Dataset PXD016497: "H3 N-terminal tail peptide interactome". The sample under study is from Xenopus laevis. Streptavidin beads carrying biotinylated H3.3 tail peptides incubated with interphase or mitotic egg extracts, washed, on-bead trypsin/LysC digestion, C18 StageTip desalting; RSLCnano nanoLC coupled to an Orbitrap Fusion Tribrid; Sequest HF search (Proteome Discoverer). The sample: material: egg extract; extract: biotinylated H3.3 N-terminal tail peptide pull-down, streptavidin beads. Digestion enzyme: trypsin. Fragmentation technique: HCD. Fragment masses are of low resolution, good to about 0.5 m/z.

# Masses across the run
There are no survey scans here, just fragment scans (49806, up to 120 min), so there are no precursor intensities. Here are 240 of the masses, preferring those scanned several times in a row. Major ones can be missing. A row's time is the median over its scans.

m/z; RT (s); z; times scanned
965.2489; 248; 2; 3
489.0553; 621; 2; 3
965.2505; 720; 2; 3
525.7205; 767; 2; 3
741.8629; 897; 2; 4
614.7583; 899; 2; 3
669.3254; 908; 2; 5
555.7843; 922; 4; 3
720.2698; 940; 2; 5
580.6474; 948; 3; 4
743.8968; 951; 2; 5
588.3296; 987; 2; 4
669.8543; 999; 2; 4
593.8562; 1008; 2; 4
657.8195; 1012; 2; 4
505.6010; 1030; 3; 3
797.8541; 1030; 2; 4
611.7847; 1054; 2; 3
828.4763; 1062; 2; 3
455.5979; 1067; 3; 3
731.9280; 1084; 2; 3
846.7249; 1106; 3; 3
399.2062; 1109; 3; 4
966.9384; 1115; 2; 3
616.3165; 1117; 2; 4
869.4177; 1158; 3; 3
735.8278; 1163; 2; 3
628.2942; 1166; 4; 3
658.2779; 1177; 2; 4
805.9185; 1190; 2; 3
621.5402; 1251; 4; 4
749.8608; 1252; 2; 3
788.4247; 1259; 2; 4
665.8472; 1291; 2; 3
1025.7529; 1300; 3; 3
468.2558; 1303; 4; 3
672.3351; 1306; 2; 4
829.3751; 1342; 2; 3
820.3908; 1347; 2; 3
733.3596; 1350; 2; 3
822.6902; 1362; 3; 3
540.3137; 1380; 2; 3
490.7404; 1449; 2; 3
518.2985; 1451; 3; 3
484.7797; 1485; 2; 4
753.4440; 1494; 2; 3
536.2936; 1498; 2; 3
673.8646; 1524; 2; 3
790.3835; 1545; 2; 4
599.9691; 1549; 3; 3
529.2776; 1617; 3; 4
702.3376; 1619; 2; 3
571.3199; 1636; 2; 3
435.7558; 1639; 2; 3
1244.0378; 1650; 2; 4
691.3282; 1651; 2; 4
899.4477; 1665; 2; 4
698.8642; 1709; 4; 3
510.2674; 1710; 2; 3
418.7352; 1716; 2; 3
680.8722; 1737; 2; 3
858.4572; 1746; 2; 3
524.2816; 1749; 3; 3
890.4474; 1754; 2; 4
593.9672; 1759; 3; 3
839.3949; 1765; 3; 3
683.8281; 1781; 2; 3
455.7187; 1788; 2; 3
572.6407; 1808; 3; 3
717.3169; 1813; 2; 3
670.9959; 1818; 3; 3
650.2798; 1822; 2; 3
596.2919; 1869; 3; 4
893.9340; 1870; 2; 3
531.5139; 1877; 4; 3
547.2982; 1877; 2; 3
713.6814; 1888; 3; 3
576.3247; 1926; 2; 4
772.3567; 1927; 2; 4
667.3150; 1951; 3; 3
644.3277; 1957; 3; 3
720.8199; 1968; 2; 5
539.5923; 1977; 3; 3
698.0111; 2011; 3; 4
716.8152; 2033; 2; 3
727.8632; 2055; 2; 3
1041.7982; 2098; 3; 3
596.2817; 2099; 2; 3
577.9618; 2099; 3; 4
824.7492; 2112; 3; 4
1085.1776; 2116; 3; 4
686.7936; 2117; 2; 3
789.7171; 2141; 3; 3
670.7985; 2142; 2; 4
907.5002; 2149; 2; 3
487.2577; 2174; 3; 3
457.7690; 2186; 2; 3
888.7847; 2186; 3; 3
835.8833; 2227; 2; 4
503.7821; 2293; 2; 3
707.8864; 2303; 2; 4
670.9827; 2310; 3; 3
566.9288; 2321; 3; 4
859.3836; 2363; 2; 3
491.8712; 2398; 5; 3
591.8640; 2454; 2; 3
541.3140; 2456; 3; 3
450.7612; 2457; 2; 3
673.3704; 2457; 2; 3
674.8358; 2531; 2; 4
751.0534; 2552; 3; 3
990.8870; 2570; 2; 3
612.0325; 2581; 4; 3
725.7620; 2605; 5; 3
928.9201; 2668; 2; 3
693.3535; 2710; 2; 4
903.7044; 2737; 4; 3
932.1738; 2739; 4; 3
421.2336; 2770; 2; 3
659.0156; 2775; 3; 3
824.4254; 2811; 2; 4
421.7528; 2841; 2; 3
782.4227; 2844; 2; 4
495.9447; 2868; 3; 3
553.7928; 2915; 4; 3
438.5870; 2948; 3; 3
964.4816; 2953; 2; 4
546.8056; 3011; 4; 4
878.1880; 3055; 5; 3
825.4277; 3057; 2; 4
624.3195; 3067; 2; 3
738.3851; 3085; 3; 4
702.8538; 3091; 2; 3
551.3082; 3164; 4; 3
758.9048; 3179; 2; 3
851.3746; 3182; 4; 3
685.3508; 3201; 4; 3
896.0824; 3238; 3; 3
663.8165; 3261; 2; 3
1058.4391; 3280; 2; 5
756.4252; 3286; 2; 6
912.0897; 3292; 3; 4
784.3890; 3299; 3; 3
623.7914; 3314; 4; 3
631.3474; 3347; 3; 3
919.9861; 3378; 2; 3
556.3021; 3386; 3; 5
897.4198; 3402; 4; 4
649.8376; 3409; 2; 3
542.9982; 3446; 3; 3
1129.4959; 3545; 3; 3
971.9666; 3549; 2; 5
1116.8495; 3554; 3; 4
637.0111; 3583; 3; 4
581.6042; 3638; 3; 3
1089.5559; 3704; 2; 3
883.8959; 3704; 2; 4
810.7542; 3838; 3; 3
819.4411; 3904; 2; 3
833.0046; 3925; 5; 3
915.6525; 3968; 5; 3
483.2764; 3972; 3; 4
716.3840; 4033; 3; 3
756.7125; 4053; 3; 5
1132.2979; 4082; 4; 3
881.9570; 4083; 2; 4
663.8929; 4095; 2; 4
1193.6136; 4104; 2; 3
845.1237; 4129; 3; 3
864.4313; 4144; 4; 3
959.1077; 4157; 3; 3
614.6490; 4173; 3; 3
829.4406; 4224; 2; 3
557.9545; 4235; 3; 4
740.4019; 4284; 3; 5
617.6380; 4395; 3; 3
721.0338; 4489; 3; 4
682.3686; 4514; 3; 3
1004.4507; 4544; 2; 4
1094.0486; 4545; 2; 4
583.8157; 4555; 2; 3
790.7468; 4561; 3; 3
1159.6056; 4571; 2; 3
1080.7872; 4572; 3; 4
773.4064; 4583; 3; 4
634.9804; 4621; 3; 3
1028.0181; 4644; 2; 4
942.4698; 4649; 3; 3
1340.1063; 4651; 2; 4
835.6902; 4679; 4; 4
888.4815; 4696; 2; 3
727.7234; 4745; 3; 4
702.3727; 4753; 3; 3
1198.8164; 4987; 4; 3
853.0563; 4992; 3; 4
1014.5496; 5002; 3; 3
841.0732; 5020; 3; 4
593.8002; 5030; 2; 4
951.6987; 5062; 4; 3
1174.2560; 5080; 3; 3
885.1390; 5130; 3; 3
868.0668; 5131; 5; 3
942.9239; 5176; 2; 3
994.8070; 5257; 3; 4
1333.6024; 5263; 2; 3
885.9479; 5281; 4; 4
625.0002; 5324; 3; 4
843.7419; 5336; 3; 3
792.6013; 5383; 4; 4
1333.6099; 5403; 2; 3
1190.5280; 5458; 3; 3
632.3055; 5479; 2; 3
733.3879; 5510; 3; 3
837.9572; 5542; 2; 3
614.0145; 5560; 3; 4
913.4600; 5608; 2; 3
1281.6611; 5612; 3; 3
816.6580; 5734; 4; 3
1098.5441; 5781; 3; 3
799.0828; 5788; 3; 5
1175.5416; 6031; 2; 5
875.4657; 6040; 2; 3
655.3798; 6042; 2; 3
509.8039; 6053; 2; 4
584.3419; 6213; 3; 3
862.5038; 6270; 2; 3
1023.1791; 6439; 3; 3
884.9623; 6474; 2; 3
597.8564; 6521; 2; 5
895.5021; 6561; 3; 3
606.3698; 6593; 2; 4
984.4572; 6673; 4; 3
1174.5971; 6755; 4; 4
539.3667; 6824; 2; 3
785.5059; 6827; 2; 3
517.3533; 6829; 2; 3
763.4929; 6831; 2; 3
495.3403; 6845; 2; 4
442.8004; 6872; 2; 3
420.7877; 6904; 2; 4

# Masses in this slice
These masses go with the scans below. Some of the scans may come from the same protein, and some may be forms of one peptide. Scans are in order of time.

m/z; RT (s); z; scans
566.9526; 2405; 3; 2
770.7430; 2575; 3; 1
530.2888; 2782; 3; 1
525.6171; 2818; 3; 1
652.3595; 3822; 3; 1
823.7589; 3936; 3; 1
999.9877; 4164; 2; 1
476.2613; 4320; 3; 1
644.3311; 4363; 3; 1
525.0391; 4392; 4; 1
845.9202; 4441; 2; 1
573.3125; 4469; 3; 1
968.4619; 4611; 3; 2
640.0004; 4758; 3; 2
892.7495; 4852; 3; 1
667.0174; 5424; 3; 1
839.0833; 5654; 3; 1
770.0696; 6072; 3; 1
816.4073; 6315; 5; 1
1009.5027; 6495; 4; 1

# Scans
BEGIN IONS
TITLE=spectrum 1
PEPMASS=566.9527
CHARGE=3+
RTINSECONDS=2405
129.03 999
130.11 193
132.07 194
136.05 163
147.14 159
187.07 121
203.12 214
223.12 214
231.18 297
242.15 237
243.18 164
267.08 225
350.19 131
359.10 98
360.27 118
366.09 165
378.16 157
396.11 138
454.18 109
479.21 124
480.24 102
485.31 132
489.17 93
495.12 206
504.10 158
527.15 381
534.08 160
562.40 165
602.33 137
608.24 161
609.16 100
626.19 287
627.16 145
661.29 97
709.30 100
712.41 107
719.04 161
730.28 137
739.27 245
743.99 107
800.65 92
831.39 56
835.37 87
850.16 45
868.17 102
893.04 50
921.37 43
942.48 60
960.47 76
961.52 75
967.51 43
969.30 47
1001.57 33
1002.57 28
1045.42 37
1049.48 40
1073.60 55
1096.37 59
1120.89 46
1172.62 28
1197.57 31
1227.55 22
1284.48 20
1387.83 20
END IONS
Possible identities:
1) LKTEEETELVHEEL [0.99]
Source protein: peptidylprolyl isomerase (fkbp10.L, Q9I8P8)
Matched peaks:
y1: 132.07
b2: 242.15
b6²⁺: 366.09
b4-H2O: 454.18
y8²⁺: 485.31
y4: 527.15
y5-H2O: 608.24
y5: 626.19
y5 M+1: 627.16
b6: 730.28
y6: 739.27
b7: 831.39
b8-H2O: 942.48
b8: 960.47
y8: 969.30
b9: 1073.60
b10: 1172.62
y10: 1227.55

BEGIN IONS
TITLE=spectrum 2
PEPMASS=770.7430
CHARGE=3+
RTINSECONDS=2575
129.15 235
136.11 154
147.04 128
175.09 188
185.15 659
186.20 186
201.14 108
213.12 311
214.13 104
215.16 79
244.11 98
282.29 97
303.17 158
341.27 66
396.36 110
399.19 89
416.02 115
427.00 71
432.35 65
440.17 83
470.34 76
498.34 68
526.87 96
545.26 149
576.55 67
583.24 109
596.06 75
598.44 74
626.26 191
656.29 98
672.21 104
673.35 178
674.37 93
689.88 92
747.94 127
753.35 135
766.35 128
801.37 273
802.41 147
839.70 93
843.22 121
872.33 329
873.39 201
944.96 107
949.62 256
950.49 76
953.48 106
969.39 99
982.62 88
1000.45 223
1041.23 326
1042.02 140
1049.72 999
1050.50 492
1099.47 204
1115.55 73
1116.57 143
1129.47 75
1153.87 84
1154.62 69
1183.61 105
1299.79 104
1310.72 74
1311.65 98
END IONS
Possible identities:
1) LVSLGRPDIGSSQQAQQELQR [0.99]
Source protein: Nuclear pore complex protein Nup155 (nup155.L, Q7ZWL0)
Matched peaks:
y1: 175.09
a2: 185.15
b2: 213.12
y2: 303.17
y3-NH3: 399.19
b5: 470.34
y4: 545.26
b12-NH3²⁺ or b12-H2O²⁺: 583.24
a6: 598.44
b6: 626.26
y5-NH3 or b13²⁺: 656.29
y5: 673.35
y5 M+1: 674.37
y6: 801.37
y6 M+1: 802.41
y15²⁺: 843.22
y7: 872.33
y7 M+1: 873.39
y17²⁺: 949.62
y8: 1000.45
y19²⁺: 1049.72
y20²⁺: 1099.47
a12: 1154.62
b13: 1310.72

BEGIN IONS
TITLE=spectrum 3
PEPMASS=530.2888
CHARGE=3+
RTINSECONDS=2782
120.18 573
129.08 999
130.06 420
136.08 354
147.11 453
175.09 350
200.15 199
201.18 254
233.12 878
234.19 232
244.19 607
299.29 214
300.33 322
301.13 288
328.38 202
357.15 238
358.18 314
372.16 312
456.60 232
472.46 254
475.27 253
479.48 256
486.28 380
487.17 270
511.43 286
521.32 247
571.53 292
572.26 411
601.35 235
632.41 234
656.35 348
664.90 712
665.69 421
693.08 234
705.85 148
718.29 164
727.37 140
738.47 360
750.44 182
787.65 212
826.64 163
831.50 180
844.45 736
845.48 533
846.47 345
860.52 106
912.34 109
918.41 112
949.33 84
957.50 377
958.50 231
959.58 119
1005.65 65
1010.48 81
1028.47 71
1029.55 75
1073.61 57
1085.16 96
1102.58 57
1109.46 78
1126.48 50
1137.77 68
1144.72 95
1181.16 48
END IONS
Possible identities:
1) LFGENALGMAVKNPK [0.99]
Source protein: Hypoxia up-regulated protein 1 (hyou1.S, A0A8J0U6D9)
Matched peaks:
immonium F: 120.18
y1-H2O: 129.08
y1: 147.11
a2: 233.12
y2: 244.19
y3: 358.18
y9²⁺: 479.48
y4: 486.28
y11²⁺: 572.26
b6: 632.41
y6: 656.35
y13²⁺: 664.90
b7-H2O: 727.37
y14²⁺: 738.47
y8: 844.45
y9: 957.50
y9 M+1: 958.50
y10: 1028.47

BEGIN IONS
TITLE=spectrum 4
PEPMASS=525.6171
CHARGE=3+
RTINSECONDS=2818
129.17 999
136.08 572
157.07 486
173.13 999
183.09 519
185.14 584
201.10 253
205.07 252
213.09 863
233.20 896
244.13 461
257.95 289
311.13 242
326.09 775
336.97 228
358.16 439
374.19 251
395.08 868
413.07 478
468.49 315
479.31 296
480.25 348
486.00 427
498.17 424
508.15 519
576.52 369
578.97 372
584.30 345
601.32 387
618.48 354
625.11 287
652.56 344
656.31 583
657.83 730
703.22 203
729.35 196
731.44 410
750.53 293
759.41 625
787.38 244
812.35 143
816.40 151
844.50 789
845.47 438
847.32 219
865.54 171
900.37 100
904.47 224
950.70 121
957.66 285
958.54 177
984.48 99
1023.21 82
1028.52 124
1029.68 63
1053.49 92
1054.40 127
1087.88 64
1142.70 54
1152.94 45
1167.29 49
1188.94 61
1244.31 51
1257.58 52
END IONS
Possible identities:
1) LFGDNALGMAVKNPK [0.99]
Source protein: a variant or close relative of Hypoxia up-regulated protein 1 (hyou1.S, A0A8J0U6D9)
Matched peaks:
y1-H2O: 129.17
a2: 233.20
y2: 244.13
y3: 358.16
b8²⁺: 395.08
y9²⁺: 479.31
y6: 656.31
y13²⁺: 657.83
y14²⁺ or b7: 731.44
y7: 787.38
y8: 844.50
y8 M+1: 845.47
y9: 957.66
y9 M+1: 958.54
y10: 1028.52
y10 M+1: 1029.68
y11: 1142.70
y12: 1257.58

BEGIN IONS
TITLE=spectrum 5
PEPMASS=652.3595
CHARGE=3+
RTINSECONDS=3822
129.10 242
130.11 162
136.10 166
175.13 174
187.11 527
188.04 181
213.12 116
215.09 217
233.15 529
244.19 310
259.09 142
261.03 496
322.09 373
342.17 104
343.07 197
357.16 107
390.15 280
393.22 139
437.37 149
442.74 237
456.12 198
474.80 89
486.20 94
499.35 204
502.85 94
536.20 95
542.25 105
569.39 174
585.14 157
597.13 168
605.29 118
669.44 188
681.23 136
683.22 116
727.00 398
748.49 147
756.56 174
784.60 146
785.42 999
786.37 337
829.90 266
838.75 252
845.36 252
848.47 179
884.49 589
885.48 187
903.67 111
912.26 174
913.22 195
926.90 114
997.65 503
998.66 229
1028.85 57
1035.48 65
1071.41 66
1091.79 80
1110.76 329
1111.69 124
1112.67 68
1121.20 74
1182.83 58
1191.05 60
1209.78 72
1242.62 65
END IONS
Possible identities:
1) MEEIDQVILVGGATRVPK [0.99]
Source protein: Hypoxia up-regulated protein 1 (hyou1.S, A0A8J0U6D9)
Matched peaks:
y1-H2O: 129.10
a2: 233.15
y2: 244.19
b2: 261.03
b3: 390.15
y8²⁺: 393.22
y9²⁺: 442.74
y4: 499.35
b9²⁺: 536.20
b11-H2O²⁺ or y12²⁺: 605.29
y13²⁺ or b13-H2O²⁺: 669.44
y14²⁺: 727.00
y8: 785.42
y8 M+1: 786.37
b7: 845.36
y9: 884.49
y9 M+1: 885.48
y17-H2O²⁺: 903.67
y10: 997.65
y10 M+1: 998.66
b9: 1071.41
y11: 1110.76
y11 M+1: 1111.69
y12: 1209.78

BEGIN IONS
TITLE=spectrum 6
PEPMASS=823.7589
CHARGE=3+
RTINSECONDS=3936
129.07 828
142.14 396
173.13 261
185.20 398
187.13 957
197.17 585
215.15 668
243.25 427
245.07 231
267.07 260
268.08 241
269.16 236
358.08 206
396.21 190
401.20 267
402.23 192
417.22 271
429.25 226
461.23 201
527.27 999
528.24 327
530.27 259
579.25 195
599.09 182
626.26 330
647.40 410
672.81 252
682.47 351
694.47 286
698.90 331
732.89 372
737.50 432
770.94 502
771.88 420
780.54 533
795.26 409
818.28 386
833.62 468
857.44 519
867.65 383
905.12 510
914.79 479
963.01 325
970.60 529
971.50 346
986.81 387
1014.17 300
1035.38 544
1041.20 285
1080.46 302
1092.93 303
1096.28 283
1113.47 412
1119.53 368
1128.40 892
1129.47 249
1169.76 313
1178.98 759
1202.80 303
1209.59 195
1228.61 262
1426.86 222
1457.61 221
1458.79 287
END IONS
Possible identities:
1) ITADELKLKTEEETELVHEEL [0.99]
Source protein: peptidylprolyl isomerase (fkbp10.L, Q9I8P8)
Matched peaks:
a2: 187.13
b2-H2O: 197.17
b2: 215.15
b4: 401.20
y4: 527.27
y4 M+1: 528.24
b5: 530.27
y5: 626.26
y16³⁺: 647.40
b18³⁺: 694.47
y16²⁺: 970.60
y17²⁺: 1035.38
y18²⁺: 1092.93
b19-H2O²⁺: 1096.28
b10: 1113.47
y19²⁺: 1128.40
b20²⁺: 1169.76
y20²⁺: 1178.98
y10-H2O: 1209.59
y12: 1457.61

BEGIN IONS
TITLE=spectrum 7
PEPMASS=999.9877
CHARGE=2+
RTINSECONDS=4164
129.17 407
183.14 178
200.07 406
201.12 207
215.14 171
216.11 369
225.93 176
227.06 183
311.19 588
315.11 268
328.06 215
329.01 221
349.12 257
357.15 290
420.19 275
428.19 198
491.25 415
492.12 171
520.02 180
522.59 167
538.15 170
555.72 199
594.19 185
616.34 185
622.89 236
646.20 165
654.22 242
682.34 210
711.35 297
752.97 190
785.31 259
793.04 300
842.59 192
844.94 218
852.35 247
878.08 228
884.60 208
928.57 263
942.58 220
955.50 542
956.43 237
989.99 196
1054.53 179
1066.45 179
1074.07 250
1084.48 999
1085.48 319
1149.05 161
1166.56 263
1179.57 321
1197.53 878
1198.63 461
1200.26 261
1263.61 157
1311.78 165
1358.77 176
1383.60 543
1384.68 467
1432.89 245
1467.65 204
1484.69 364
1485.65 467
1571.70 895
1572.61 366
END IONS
Possible identities:
1) LSQVSTWLEDEGYAATTK [0.99]
Source protein: Hypoxia up-regulated protein 1 (hyou1.S, A0A8J0U6D9)
Matched peaks:
y1-H2O: 129.17
b2-H2O: 183.14
b2: 201.12
b3-H2O: 311.19
y3: 349.12
y4: 420.19
b4: 428.19
y5: 491.25
y5 M+1: 492.12
b6: 616.34
y6: 654.22
y7: 711.35
b7-NH3: 785.31
y9: 955.50
y9 M+1: 956.43
y10-H2O: 1066.45
y10: 1084.48
y10 M+1: 1085.48
y11: 1197.53
y11 M+1: 1198.63
y12: 1383.60
y12 M+1: 1384.68
y13-NH3: 1467.65
y13: 1484.69
y14: 1571.70
y14 M+1: 1572.61

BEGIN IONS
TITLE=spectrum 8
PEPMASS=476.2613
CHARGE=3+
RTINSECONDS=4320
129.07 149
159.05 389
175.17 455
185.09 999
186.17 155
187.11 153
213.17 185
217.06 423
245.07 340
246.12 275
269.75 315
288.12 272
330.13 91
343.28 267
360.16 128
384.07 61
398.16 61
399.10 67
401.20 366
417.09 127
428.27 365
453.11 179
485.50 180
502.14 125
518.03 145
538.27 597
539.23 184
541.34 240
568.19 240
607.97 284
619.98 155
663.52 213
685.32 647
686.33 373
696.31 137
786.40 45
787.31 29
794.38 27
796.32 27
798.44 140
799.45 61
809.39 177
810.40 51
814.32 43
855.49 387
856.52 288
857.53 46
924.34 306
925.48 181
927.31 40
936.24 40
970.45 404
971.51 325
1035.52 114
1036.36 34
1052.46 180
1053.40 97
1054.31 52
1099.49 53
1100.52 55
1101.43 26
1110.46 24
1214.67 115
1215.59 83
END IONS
Possible identities:
1) VIDEDGLFHLIR [0.99]
Source protein: Replication factor C subunit 1 (rfc1.L, A0A974DXM6)
Matched peaks:
y1: 175.17
a2: 185.09
b2: 213.17
y4²⁺: 269.75
y2: 288.12
y5²⁺: 343.28
y3: 401.20
y7²⁺: 428.27
y4: 538.27
y4 M+1: 539.23
y9-H2O²⁺: 541.34
y10²⁺: 607.97
y5: 685.32
y5 M+1: 686.33
y6: 798.44
y6 M+1: 799.45
y7: 855.49
y8: 970.45
y9: 1099.49
y10: 1214.67
y10 M+1: 1215.59

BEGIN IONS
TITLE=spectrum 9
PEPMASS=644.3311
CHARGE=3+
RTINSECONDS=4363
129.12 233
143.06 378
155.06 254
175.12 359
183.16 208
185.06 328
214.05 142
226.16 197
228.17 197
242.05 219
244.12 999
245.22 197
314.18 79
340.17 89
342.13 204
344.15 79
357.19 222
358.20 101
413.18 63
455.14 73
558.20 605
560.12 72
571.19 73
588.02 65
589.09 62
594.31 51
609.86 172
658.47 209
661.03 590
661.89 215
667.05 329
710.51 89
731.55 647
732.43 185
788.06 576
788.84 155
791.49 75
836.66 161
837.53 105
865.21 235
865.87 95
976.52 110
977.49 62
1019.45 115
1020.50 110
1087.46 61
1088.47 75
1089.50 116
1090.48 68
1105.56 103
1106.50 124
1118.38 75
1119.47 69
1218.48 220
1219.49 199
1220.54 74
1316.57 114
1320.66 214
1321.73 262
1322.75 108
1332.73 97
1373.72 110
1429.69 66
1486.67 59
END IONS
Possible identities:
1) DSGPLEDVVIDRYDIPK [0.99]
Source protein: peptidylprolyl isomerase (fkbp10.L, Q9I8P8)
Matched peaks:
y1-H2O: 129.12
a2: 175.12
b2-H2O: 185.06
y2-H2O: 226.16
b3-H2O: 242.05
y2: 244.12
y3 or b4: 357.19
y4-NH3: 455.14
y14³⁺: 558.20
y9²⁺: 560.12
y11²⁺: 667.05
y12²⁺: 731.55
y13²⁺ or b14²⁺: 788.06
y6: 791.49
y14²⁺: 836.66
y15²⁺: 865.21
y8: 1019.45
y9: 1118.38
y11: 1332.73

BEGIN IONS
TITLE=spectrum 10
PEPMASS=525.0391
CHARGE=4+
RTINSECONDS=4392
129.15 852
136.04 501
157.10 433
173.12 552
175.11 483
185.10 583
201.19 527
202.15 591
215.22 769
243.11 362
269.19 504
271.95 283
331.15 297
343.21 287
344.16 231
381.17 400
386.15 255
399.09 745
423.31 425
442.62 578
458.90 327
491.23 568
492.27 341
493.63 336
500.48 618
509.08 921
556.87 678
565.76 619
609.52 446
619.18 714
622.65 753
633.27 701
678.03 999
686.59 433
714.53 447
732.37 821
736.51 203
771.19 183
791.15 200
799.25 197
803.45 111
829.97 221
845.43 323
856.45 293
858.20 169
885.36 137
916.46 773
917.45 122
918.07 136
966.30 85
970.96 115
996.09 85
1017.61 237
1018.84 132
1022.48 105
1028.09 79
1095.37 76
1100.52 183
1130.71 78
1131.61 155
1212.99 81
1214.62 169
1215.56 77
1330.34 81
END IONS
Relative to scan 8, the neutral mass is about 670.37 Da heavier. Recurring here: that scan's y1, y5²⁺ and y10.
Possible identities:
1) AEALGTKVIDEDGLFHLIR [0.95]
Source protein: Replication factor C subunit 1 (rfc1.L, A0A974DXM6)
Matched peaks:
y1-H2O: 157.10
a2: 173.12
y1: 175.11
b2: 201.19
y5²⁺: 343.21
b8²⁺: 386.15
b9²⁺: 442.62
y16³⁺: 609.52
y17³⁺: 633.27
y10: 1214.62
y10 M+1: 1215.56

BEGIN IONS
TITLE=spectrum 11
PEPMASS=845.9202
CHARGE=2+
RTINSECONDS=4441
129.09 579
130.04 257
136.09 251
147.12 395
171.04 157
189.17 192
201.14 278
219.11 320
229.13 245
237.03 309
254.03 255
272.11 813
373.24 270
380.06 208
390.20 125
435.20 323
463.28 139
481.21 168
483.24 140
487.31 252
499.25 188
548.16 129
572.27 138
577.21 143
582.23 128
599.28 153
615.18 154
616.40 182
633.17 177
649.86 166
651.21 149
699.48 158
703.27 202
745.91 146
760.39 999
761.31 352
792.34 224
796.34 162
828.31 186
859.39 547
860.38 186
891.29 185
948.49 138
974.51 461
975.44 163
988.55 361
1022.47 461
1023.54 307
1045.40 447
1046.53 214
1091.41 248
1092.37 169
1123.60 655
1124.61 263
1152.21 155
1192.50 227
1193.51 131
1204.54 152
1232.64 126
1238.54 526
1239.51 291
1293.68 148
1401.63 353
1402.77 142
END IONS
Possible identities:
1) STTYDTYVGSGWLIK [0.99]
Source protein: peptidylprolyl isomerase (fkbp10.L, Q9I8P8)
Matched peaks:
y1-H2O: 129.09
immonium Y: 136.09
y1: 147.12
b2-H2O: 171.04
b2: 189.17
b3-H2O: 272.11
y3: 373.24
b4-H2O: 435.20
y5-NH3: 599.28
y5: 616.40
b6-H2O: 651.21
y6: 703.27
y7: 760.39
y7 M+1: 761.31
y8: 859.39
y8 M+1: 860.38
y9: 1022.47
y9 M+1: 1023.54
y10: 1123.60
y10 M+1: 1124.61
y11: 1238.54
y11 M+1: 1239.51
y12: 1401.63
y12 M+1: 1402.77

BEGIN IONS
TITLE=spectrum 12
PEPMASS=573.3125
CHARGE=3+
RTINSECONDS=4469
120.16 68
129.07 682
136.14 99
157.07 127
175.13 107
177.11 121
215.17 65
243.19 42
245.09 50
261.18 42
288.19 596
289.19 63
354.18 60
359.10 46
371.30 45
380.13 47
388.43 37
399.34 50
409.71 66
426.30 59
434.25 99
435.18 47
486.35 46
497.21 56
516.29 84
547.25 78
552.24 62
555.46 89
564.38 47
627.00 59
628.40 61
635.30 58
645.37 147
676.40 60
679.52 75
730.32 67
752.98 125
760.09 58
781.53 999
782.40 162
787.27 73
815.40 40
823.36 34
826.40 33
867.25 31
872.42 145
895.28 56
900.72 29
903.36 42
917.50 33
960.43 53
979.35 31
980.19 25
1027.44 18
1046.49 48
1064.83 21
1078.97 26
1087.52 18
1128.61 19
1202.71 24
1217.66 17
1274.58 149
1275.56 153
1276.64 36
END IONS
Possible identities:
1) GVGFDRTLGGLEIDLR [0.99]
Source protein: Hypoxia up-regulated protein 1 (hyou1.S, A0A8J0U6D9)
Matched peaks:
immonium F: 120.16
a2: 129.07
b2: 157.07
y1: 175.13
y2: 288.19
y4: 516.29
y5-NH3: 628.40
y5: 645.37
y12²⁺: 679.52
y13²⁺: 752.98
y14²⁺: 781.53
y7: 815.40
y8: 872.42
b9: 903.36
b10: 960.43
b12: 1202.71

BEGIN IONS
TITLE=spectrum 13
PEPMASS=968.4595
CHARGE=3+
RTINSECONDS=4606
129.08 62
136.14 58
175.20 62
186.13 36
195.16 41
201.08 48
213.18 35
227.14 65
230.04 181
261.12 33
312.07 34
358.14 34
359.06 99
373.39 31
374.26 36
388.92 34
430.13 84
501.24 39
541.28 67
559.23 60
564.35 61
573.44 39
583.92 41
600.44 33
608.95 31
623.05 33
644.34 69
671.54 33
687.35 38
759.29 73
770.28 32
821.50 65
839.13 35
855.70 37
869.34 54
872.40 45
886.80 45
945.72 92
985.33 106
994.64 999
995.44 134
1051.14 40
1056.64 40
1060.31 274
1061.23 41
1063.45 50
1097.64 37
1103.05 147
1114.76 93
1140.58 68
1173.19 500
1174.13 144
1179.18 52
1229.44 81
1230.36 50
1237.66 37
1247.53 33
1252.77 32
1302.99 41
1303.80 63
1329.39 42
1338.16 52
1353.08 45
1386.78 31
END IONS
Possible identities:
1) TQEAEPEMPPYDETTQALIDAAQKAR [0.99]
Source protein: Glucosidase 2 subunit beta (prkcsh.L, Q6AZH1)
Matched peaks:
immonium Y: 136.14
y1: 175.20
b2: 230.04
b3: 359.06
y3: 374.26
b4: 430.13
b5: 559.23
y6: 644.34
y8: 872.40
y17²⁺: 945.72
a9 or y9: 985.33
y18²⁺: 994.64
y10: 1056.64
y19²⁺: 1060.31
y21²⁺: 1173.19
y22²⁺: 1237.66
y13: 1386.78

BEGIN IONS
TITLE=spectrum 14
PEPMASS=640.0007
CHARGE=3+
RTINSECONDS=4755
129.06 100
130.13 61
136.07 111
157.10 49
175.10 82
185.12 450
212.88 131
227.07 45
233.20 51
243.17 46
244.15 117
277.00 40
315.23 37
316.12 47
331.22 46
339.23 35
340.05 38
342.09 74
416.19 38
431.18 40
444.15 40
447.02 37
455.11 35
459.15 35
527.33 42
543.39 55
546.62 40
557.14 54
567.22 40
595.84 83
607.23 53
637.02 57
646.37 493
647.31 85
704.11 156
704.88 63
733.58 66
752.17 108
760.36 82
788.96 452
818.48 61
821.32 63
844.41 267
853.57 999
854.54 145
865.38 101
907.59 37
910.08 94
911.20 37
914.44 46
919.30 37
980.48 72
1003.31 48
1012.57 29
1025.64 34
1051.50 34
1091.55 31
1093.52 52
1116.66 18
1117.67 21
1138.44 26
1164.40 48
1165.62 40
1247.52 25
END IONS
Possible identities:
1) VIEGLDTGLLGMCVGERR [0.99]
Source protein: peptidylprolyl isomerase (fkbp10.L, Q9I8P8)
Matched peaks:
y1: 175.10
a2: 185.12
b2: 212.88
y2: 331.22
b3: 342.09
y10²⁺: 567.22
y11²⁺: 595.84
y12²⁺: 646.37
y13²⁺: 704.11
y14²⁺: 760.36
y15²⁺: 788.96
y16-H2O²⁺: 844.41
y16²⁺: 853.57
y17²⁺: 910.08

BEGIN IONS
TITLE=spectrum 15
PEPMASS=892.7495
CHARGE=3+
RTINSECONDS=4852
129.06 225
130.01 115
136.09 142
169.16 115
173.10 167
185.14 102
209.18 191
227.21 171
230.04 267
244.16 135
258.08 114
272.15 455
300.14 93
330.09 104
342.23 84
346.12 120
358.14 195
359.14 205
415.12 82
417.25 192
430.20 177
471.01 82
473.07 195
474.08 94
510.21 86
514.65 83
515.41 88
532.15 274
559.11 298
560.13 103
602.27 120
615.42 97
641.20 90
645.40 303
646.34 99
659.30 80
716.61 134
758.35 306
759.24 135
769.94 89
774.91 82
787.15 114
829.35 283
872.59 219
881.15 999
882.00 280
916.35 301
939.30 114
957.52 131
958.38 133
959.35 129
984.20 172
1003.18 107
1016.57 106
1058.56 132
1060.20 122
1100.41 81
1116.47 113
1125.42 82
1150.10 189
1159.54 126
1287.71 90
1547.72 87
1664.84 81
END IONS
Against scan 13, the neutral mass is about 227.13 Da lighter. The peaks in common include that scan's b2, b3, b4 and b5. Shifted by that mass, divided by the ion's charge: scan 13's y6 to 417.25 (y4 here), y8 to 645.40 (y6 here), y10 to 829.35 (y8 here), y18²⁺ to 881.15 (y16²⁺ here).
Possible identities:
1) TQEAEPEMPPYDETTQALIDAAQK [0.99]
Source protein: Glucosidase 2 subunit beta (prkcsh.L, Q6AZH1)
Matched peaks:
y1-H2O: 129.06
immonium Y: 136.09
y4²⁺: 209.18
b2: 230.04
y2-NH3: 258.08
y3: 346.12
b3: 359.14
y4: 417.25
b4: 430.20
y5: 532.15
b5: 559.11
b5 M+1: 560.13
y6: 645.40
y6 M+1: 646.34
y7: 758.35
y14-H2O²⁺: 774.91
y8: 829.35
y16²⁺: 881.15
b8: 916.35
y9: 957.52
b18²⁺: 1016.57
y10: 1058.56
y11 or y21²⁺: 1159.54

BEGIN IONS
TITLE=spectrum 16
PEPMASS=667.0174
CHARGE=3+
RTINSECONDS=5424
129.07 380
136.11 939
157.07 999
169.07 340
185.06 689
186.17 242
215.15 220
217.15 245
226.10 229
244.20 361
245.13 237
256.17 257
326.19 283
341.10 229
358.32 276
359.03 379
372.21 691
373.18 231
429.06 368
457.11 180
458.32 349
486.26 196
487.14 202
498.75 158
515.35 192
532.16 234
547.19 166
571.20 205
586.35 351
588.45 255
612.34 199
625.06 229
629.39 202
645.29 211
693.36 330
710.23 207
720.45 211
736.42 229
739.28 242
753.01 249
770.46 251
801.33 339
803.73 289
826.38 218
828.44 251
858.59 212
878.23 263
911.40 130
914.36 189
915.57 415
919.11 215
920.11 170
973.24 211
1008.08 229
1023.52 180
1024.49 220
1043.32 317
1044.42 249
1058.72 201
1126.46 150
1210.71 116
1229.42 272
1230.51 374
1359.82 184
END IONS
Possible identities:
1) ALVDELEWEISQVDPKK [0.99]
Source protein: Uncharacterized protein LOC734679 isoform X1 (cnpy2.L, A0A8J1M5U4)
Matched peaks:
y1-H2O: 129.07
a2: 157.07
b2: 185.06
y4²⁺: 244.20
a3: 256.17
y3: 372.21
y3 M+1: 373.18
y4: 487.14
y5: 586.35
y12²⁺: 736.42
b7: 770.46
y7: 801.33
y14²⁺: 858.59
y8: 914.36
y9: 1043.32
y9 M+1: 1044.42
y10: 1229.42

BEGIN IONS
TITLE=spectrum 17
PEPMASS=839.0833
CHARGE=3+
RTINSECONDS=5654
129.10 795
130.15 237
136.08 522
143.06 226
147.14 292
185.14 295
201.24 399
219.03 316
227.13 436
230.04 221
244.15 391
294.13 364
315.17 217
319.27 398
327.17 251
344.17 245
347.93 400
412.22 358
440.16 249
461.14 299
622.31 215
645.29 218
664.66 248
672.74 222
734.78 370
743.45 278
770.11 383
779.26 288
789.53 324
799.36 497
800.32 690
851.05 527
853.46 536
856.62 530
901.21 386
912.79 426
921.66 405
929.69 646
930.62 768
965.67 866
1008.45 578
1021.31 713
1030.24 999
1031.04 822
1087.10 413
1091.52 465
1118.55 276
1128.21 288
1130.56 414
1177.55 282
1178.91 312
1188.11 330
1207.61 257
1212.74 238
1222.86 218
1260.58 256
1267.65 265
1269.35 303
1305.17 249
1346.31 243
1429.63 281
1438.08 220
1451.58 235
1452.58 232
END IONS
Possible identities:
1) AANSLEAFIFETQDKLDQAEFK [0.99]
Source protein: Hypoxia up-regulated protein 1 (hyou1.S, A0A8J0U6D9)
Matched peaks:
y1-H2O or b3²⁺: 129.10
b2: 143.06
y1: 147.14
y2: 294.13
b4-NH3: 327.17
b4: 344.17
b5-NH3: 440.16
y5: 622.31
y13²⁺: 800.32
y14²⁺: 856.62
y16²⁺: 965.67
y17²⁺: 1030.24
y19²⁺: 1130.56
y21²⁺: 1222.86
y12: 1451.58
y12 M+1: 1452.58

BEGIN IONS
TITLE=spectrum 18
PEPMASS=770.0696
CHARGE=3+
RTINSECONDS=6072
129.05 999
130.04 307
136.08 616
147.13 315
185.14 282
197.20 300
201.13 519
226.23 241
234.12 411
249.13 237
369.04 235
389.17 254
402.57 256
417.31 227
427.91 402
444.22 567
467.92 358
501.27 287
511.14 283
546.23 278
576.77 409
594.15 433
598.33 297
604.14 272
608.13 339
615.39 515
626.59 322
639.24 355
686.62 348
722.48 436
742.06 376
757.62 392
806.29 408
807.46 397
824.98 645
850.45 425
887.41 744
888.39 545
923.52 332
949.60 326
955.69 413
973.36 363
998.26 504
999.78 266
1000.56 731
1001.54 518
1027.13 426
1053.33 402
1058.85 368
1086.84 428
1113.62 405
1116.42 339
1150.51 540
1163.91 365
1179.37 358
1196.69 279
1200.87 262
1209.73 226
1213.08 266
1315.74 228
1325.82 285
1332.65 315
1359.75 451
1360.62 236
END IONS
Possible identities:
1) YLRIPDEIIDMVKEEVMSK [0.99]
Source protein: U6 snRNA-associated Sm-like protein LSm4 (lsm4.S, Q5U5A5)
Matched peaks:
immonium Y: 136.08
y1: 147.13
y2: 234.12
a2: 249.13
b7²⁺: 444.22
b8²⁺: 501.27
b4: 546.23
y10²⁺: 598.33
y6: 722.48
y7: 850.45
b7: 887.41
b7 M+1: 888.39
y8: 949.60
b8: 1000.56
b8 M+1: 1001.54
b9: 1113.62
b11: 1359.75
b11 M+1: 1360.62

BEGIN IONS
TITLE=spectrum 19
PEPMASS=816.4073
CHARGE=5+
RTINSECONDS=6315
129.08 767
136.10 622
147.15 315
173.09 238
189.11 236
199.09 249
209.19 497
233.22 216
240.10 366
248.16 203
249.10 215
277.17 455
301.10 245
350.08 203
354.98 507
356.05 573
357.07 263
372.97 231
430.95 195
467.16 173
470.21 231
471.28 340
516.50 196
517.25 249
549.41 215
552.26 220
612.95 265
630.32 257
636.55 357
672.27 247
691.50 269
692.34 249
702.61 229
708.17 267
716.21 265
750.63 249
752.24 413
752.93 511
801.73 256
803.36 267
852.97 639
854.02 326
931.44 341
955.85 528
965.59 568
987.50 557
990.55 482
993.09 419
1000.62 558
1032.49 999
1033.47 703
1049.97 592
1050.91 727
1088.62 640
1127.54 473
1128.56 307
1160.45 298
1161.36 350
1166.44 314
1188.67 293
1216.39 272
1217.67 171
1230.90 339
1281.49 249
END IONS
Possible identities:
1) AHFNMDESGLLTLDRVEAVFETVVDEKPEQESTLTK [0.99]
Source protein: a variant or close relative of Hypoxia up-regulated protein 1 (hyou1.S, A0A8J0U6D9)
Matched peaks:
y1-H2O: 129.08
y1: 147.15
b2: 209.19
y2: 248.16
b5²⁺: 301.10
b3: 356.05
b8²⁺: 467.16
b4: 470.21
y5: 549.41
b6: 716.21
y17²⁺: 990.55
y26³⁺: 993.09
b18²⁺: 1000.62
y9: 1032.49
y9 M+1: 1033.47
b19²⁺: 1049.97
y10: 1160.45

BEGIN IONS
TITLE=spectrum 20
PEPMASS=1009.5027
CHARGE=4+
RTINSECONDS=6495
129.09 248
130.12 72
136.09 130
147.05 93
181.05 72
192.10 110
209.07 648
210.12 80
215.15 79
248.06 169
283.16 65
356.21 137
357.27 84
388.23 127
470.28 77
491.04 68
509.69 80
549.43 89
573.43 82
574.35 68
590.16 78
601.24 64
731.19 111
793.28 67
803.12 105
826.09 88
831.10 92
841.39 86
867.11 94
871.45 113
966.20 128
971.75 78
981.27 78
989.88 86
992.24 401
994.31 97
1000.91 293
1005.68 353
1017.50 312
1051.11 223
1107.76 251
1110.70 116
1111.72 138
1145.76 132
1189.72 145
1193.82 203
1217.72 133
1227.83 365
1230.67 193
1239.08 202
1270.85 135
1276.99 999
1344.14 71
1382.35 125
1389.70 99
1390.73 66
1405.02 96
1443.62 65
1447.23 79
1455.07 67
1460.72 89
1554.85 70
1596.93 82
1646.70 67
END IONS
Possible identities:
1) AHFNMDESGLLTLDRVEAVFETVADEKPELESTLTK [0.90]
Source protein: Hypoxia up-regulated protein 1 (hyou1.S, A0A8J0U6D9)
Matched peaks:
y1-H2O: 129.09
y1: 147.05
b2: 209.07
y2: 248.06
b3: 356.21
b4: 470.28
y5: 549.43
y10²⁺: 573.43
b5: 601.24
y13²⁺: 731.19
b22³⁺: 826.09
y15²⁺ or y22³⁺: 831.10
b18²⁺ or b27-H2O³⁺: 1000.91
y9: 1017.50
y10 or y31³⁺: 1145.76
b22²⁺: 1239.08
y12: 1389.70
y12 M+1: 1390.73
y13-NH3: 1443.62
y13: 1460.72

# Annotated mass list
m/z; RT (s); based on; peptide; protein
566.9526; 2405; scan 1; LKTEEETELVHEEL; fkbp10.L
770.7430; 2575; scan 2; LVSLGRPDIGSSQQAQQELQR; nup155.L
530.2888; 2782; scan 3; LFGENALGMAVKNPK; hyou1.S
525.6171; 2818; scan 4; LFGDNALGMAVKNPK; a variant or close relative of hyou1.S
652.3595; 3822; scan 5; MEEIDQVILVGGATRVPK; hyou1.S
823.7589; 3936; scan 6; ITADELKLKTEEETELVHEEL; fkbp10.L
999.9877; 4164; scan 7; LSQVSTWLEDEGYAATTK; hyou1.S
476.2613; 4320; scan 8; VIDEDGLFHLIR; rfc1.L
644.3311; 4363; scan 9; DSGPLEDVVIDRYDIPK; fkbp10.L
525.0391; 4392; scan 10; AEALGTKVIDEDGLFHLIR; rfc1.L
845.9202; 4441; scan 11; STTYDTYVGSGWLIK; fkbp10.L
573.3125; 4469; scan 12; GVGFDRTLGGLEIDLR; hyou1.S
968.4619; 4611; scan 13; TQEAEPEMPPYDETTQALIDAAQKAR; prkcsh.L
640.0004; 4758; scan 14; VIEGLDTGLLGMCVGERR; fkbp10.L
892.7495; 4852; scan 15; TQEAEPEMPPYDETTQALIDAAQK; prkcsh.L
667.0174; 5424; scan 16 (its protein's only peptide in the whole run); ALVDELEWEISQVDPKK; cnpy2.L (rests on one peptide)
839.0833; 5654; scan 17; AANSLEAFIFETQDKLDQAEFK; hyou1.S
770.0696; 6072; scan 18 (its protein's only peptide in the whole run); YLRIPDEIIDMVKEEVMSK; lsm4.S (rests on one peptide)
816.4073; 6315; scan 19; AHFNMDESGLLTLDRVEAVFETVVDEKPEQESTLTK; a variant or close relative of hyou1.S
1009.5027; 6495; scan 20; AHFNMDESGLLTLDRVEAVFETVADEKPELESTLTK; hyou1.S

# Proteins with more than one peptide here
- Scans 1, 6, 9, 11 and 14: 5 peptides of peptidylprolyl isomerase (fkbp10.L, Q9I8P8). These scans cover residues 20-36, 181-195, 417-434 and 544-564 of its 564 residues.
- Scans 3, 4, 5, 7, 12, 17, 19 and 20: 8 peptides of Hypoxia up-regulated protein 1 (hyou1.S, A0A8J0U6D9) or of its close relatives.
- Scans 8 and 10: 2 peptides of Replication factor C subunit 1 (rfc1.L, A0A974DXM6). These scans cover residues 454-472 of its 1147 residues.
- Scans 13 and 15: 2 peptides of Glucosidase 2 subunit beta (prkcsh.L, Q6AZH1). These scans cover residues 336-361 of its 513 residues.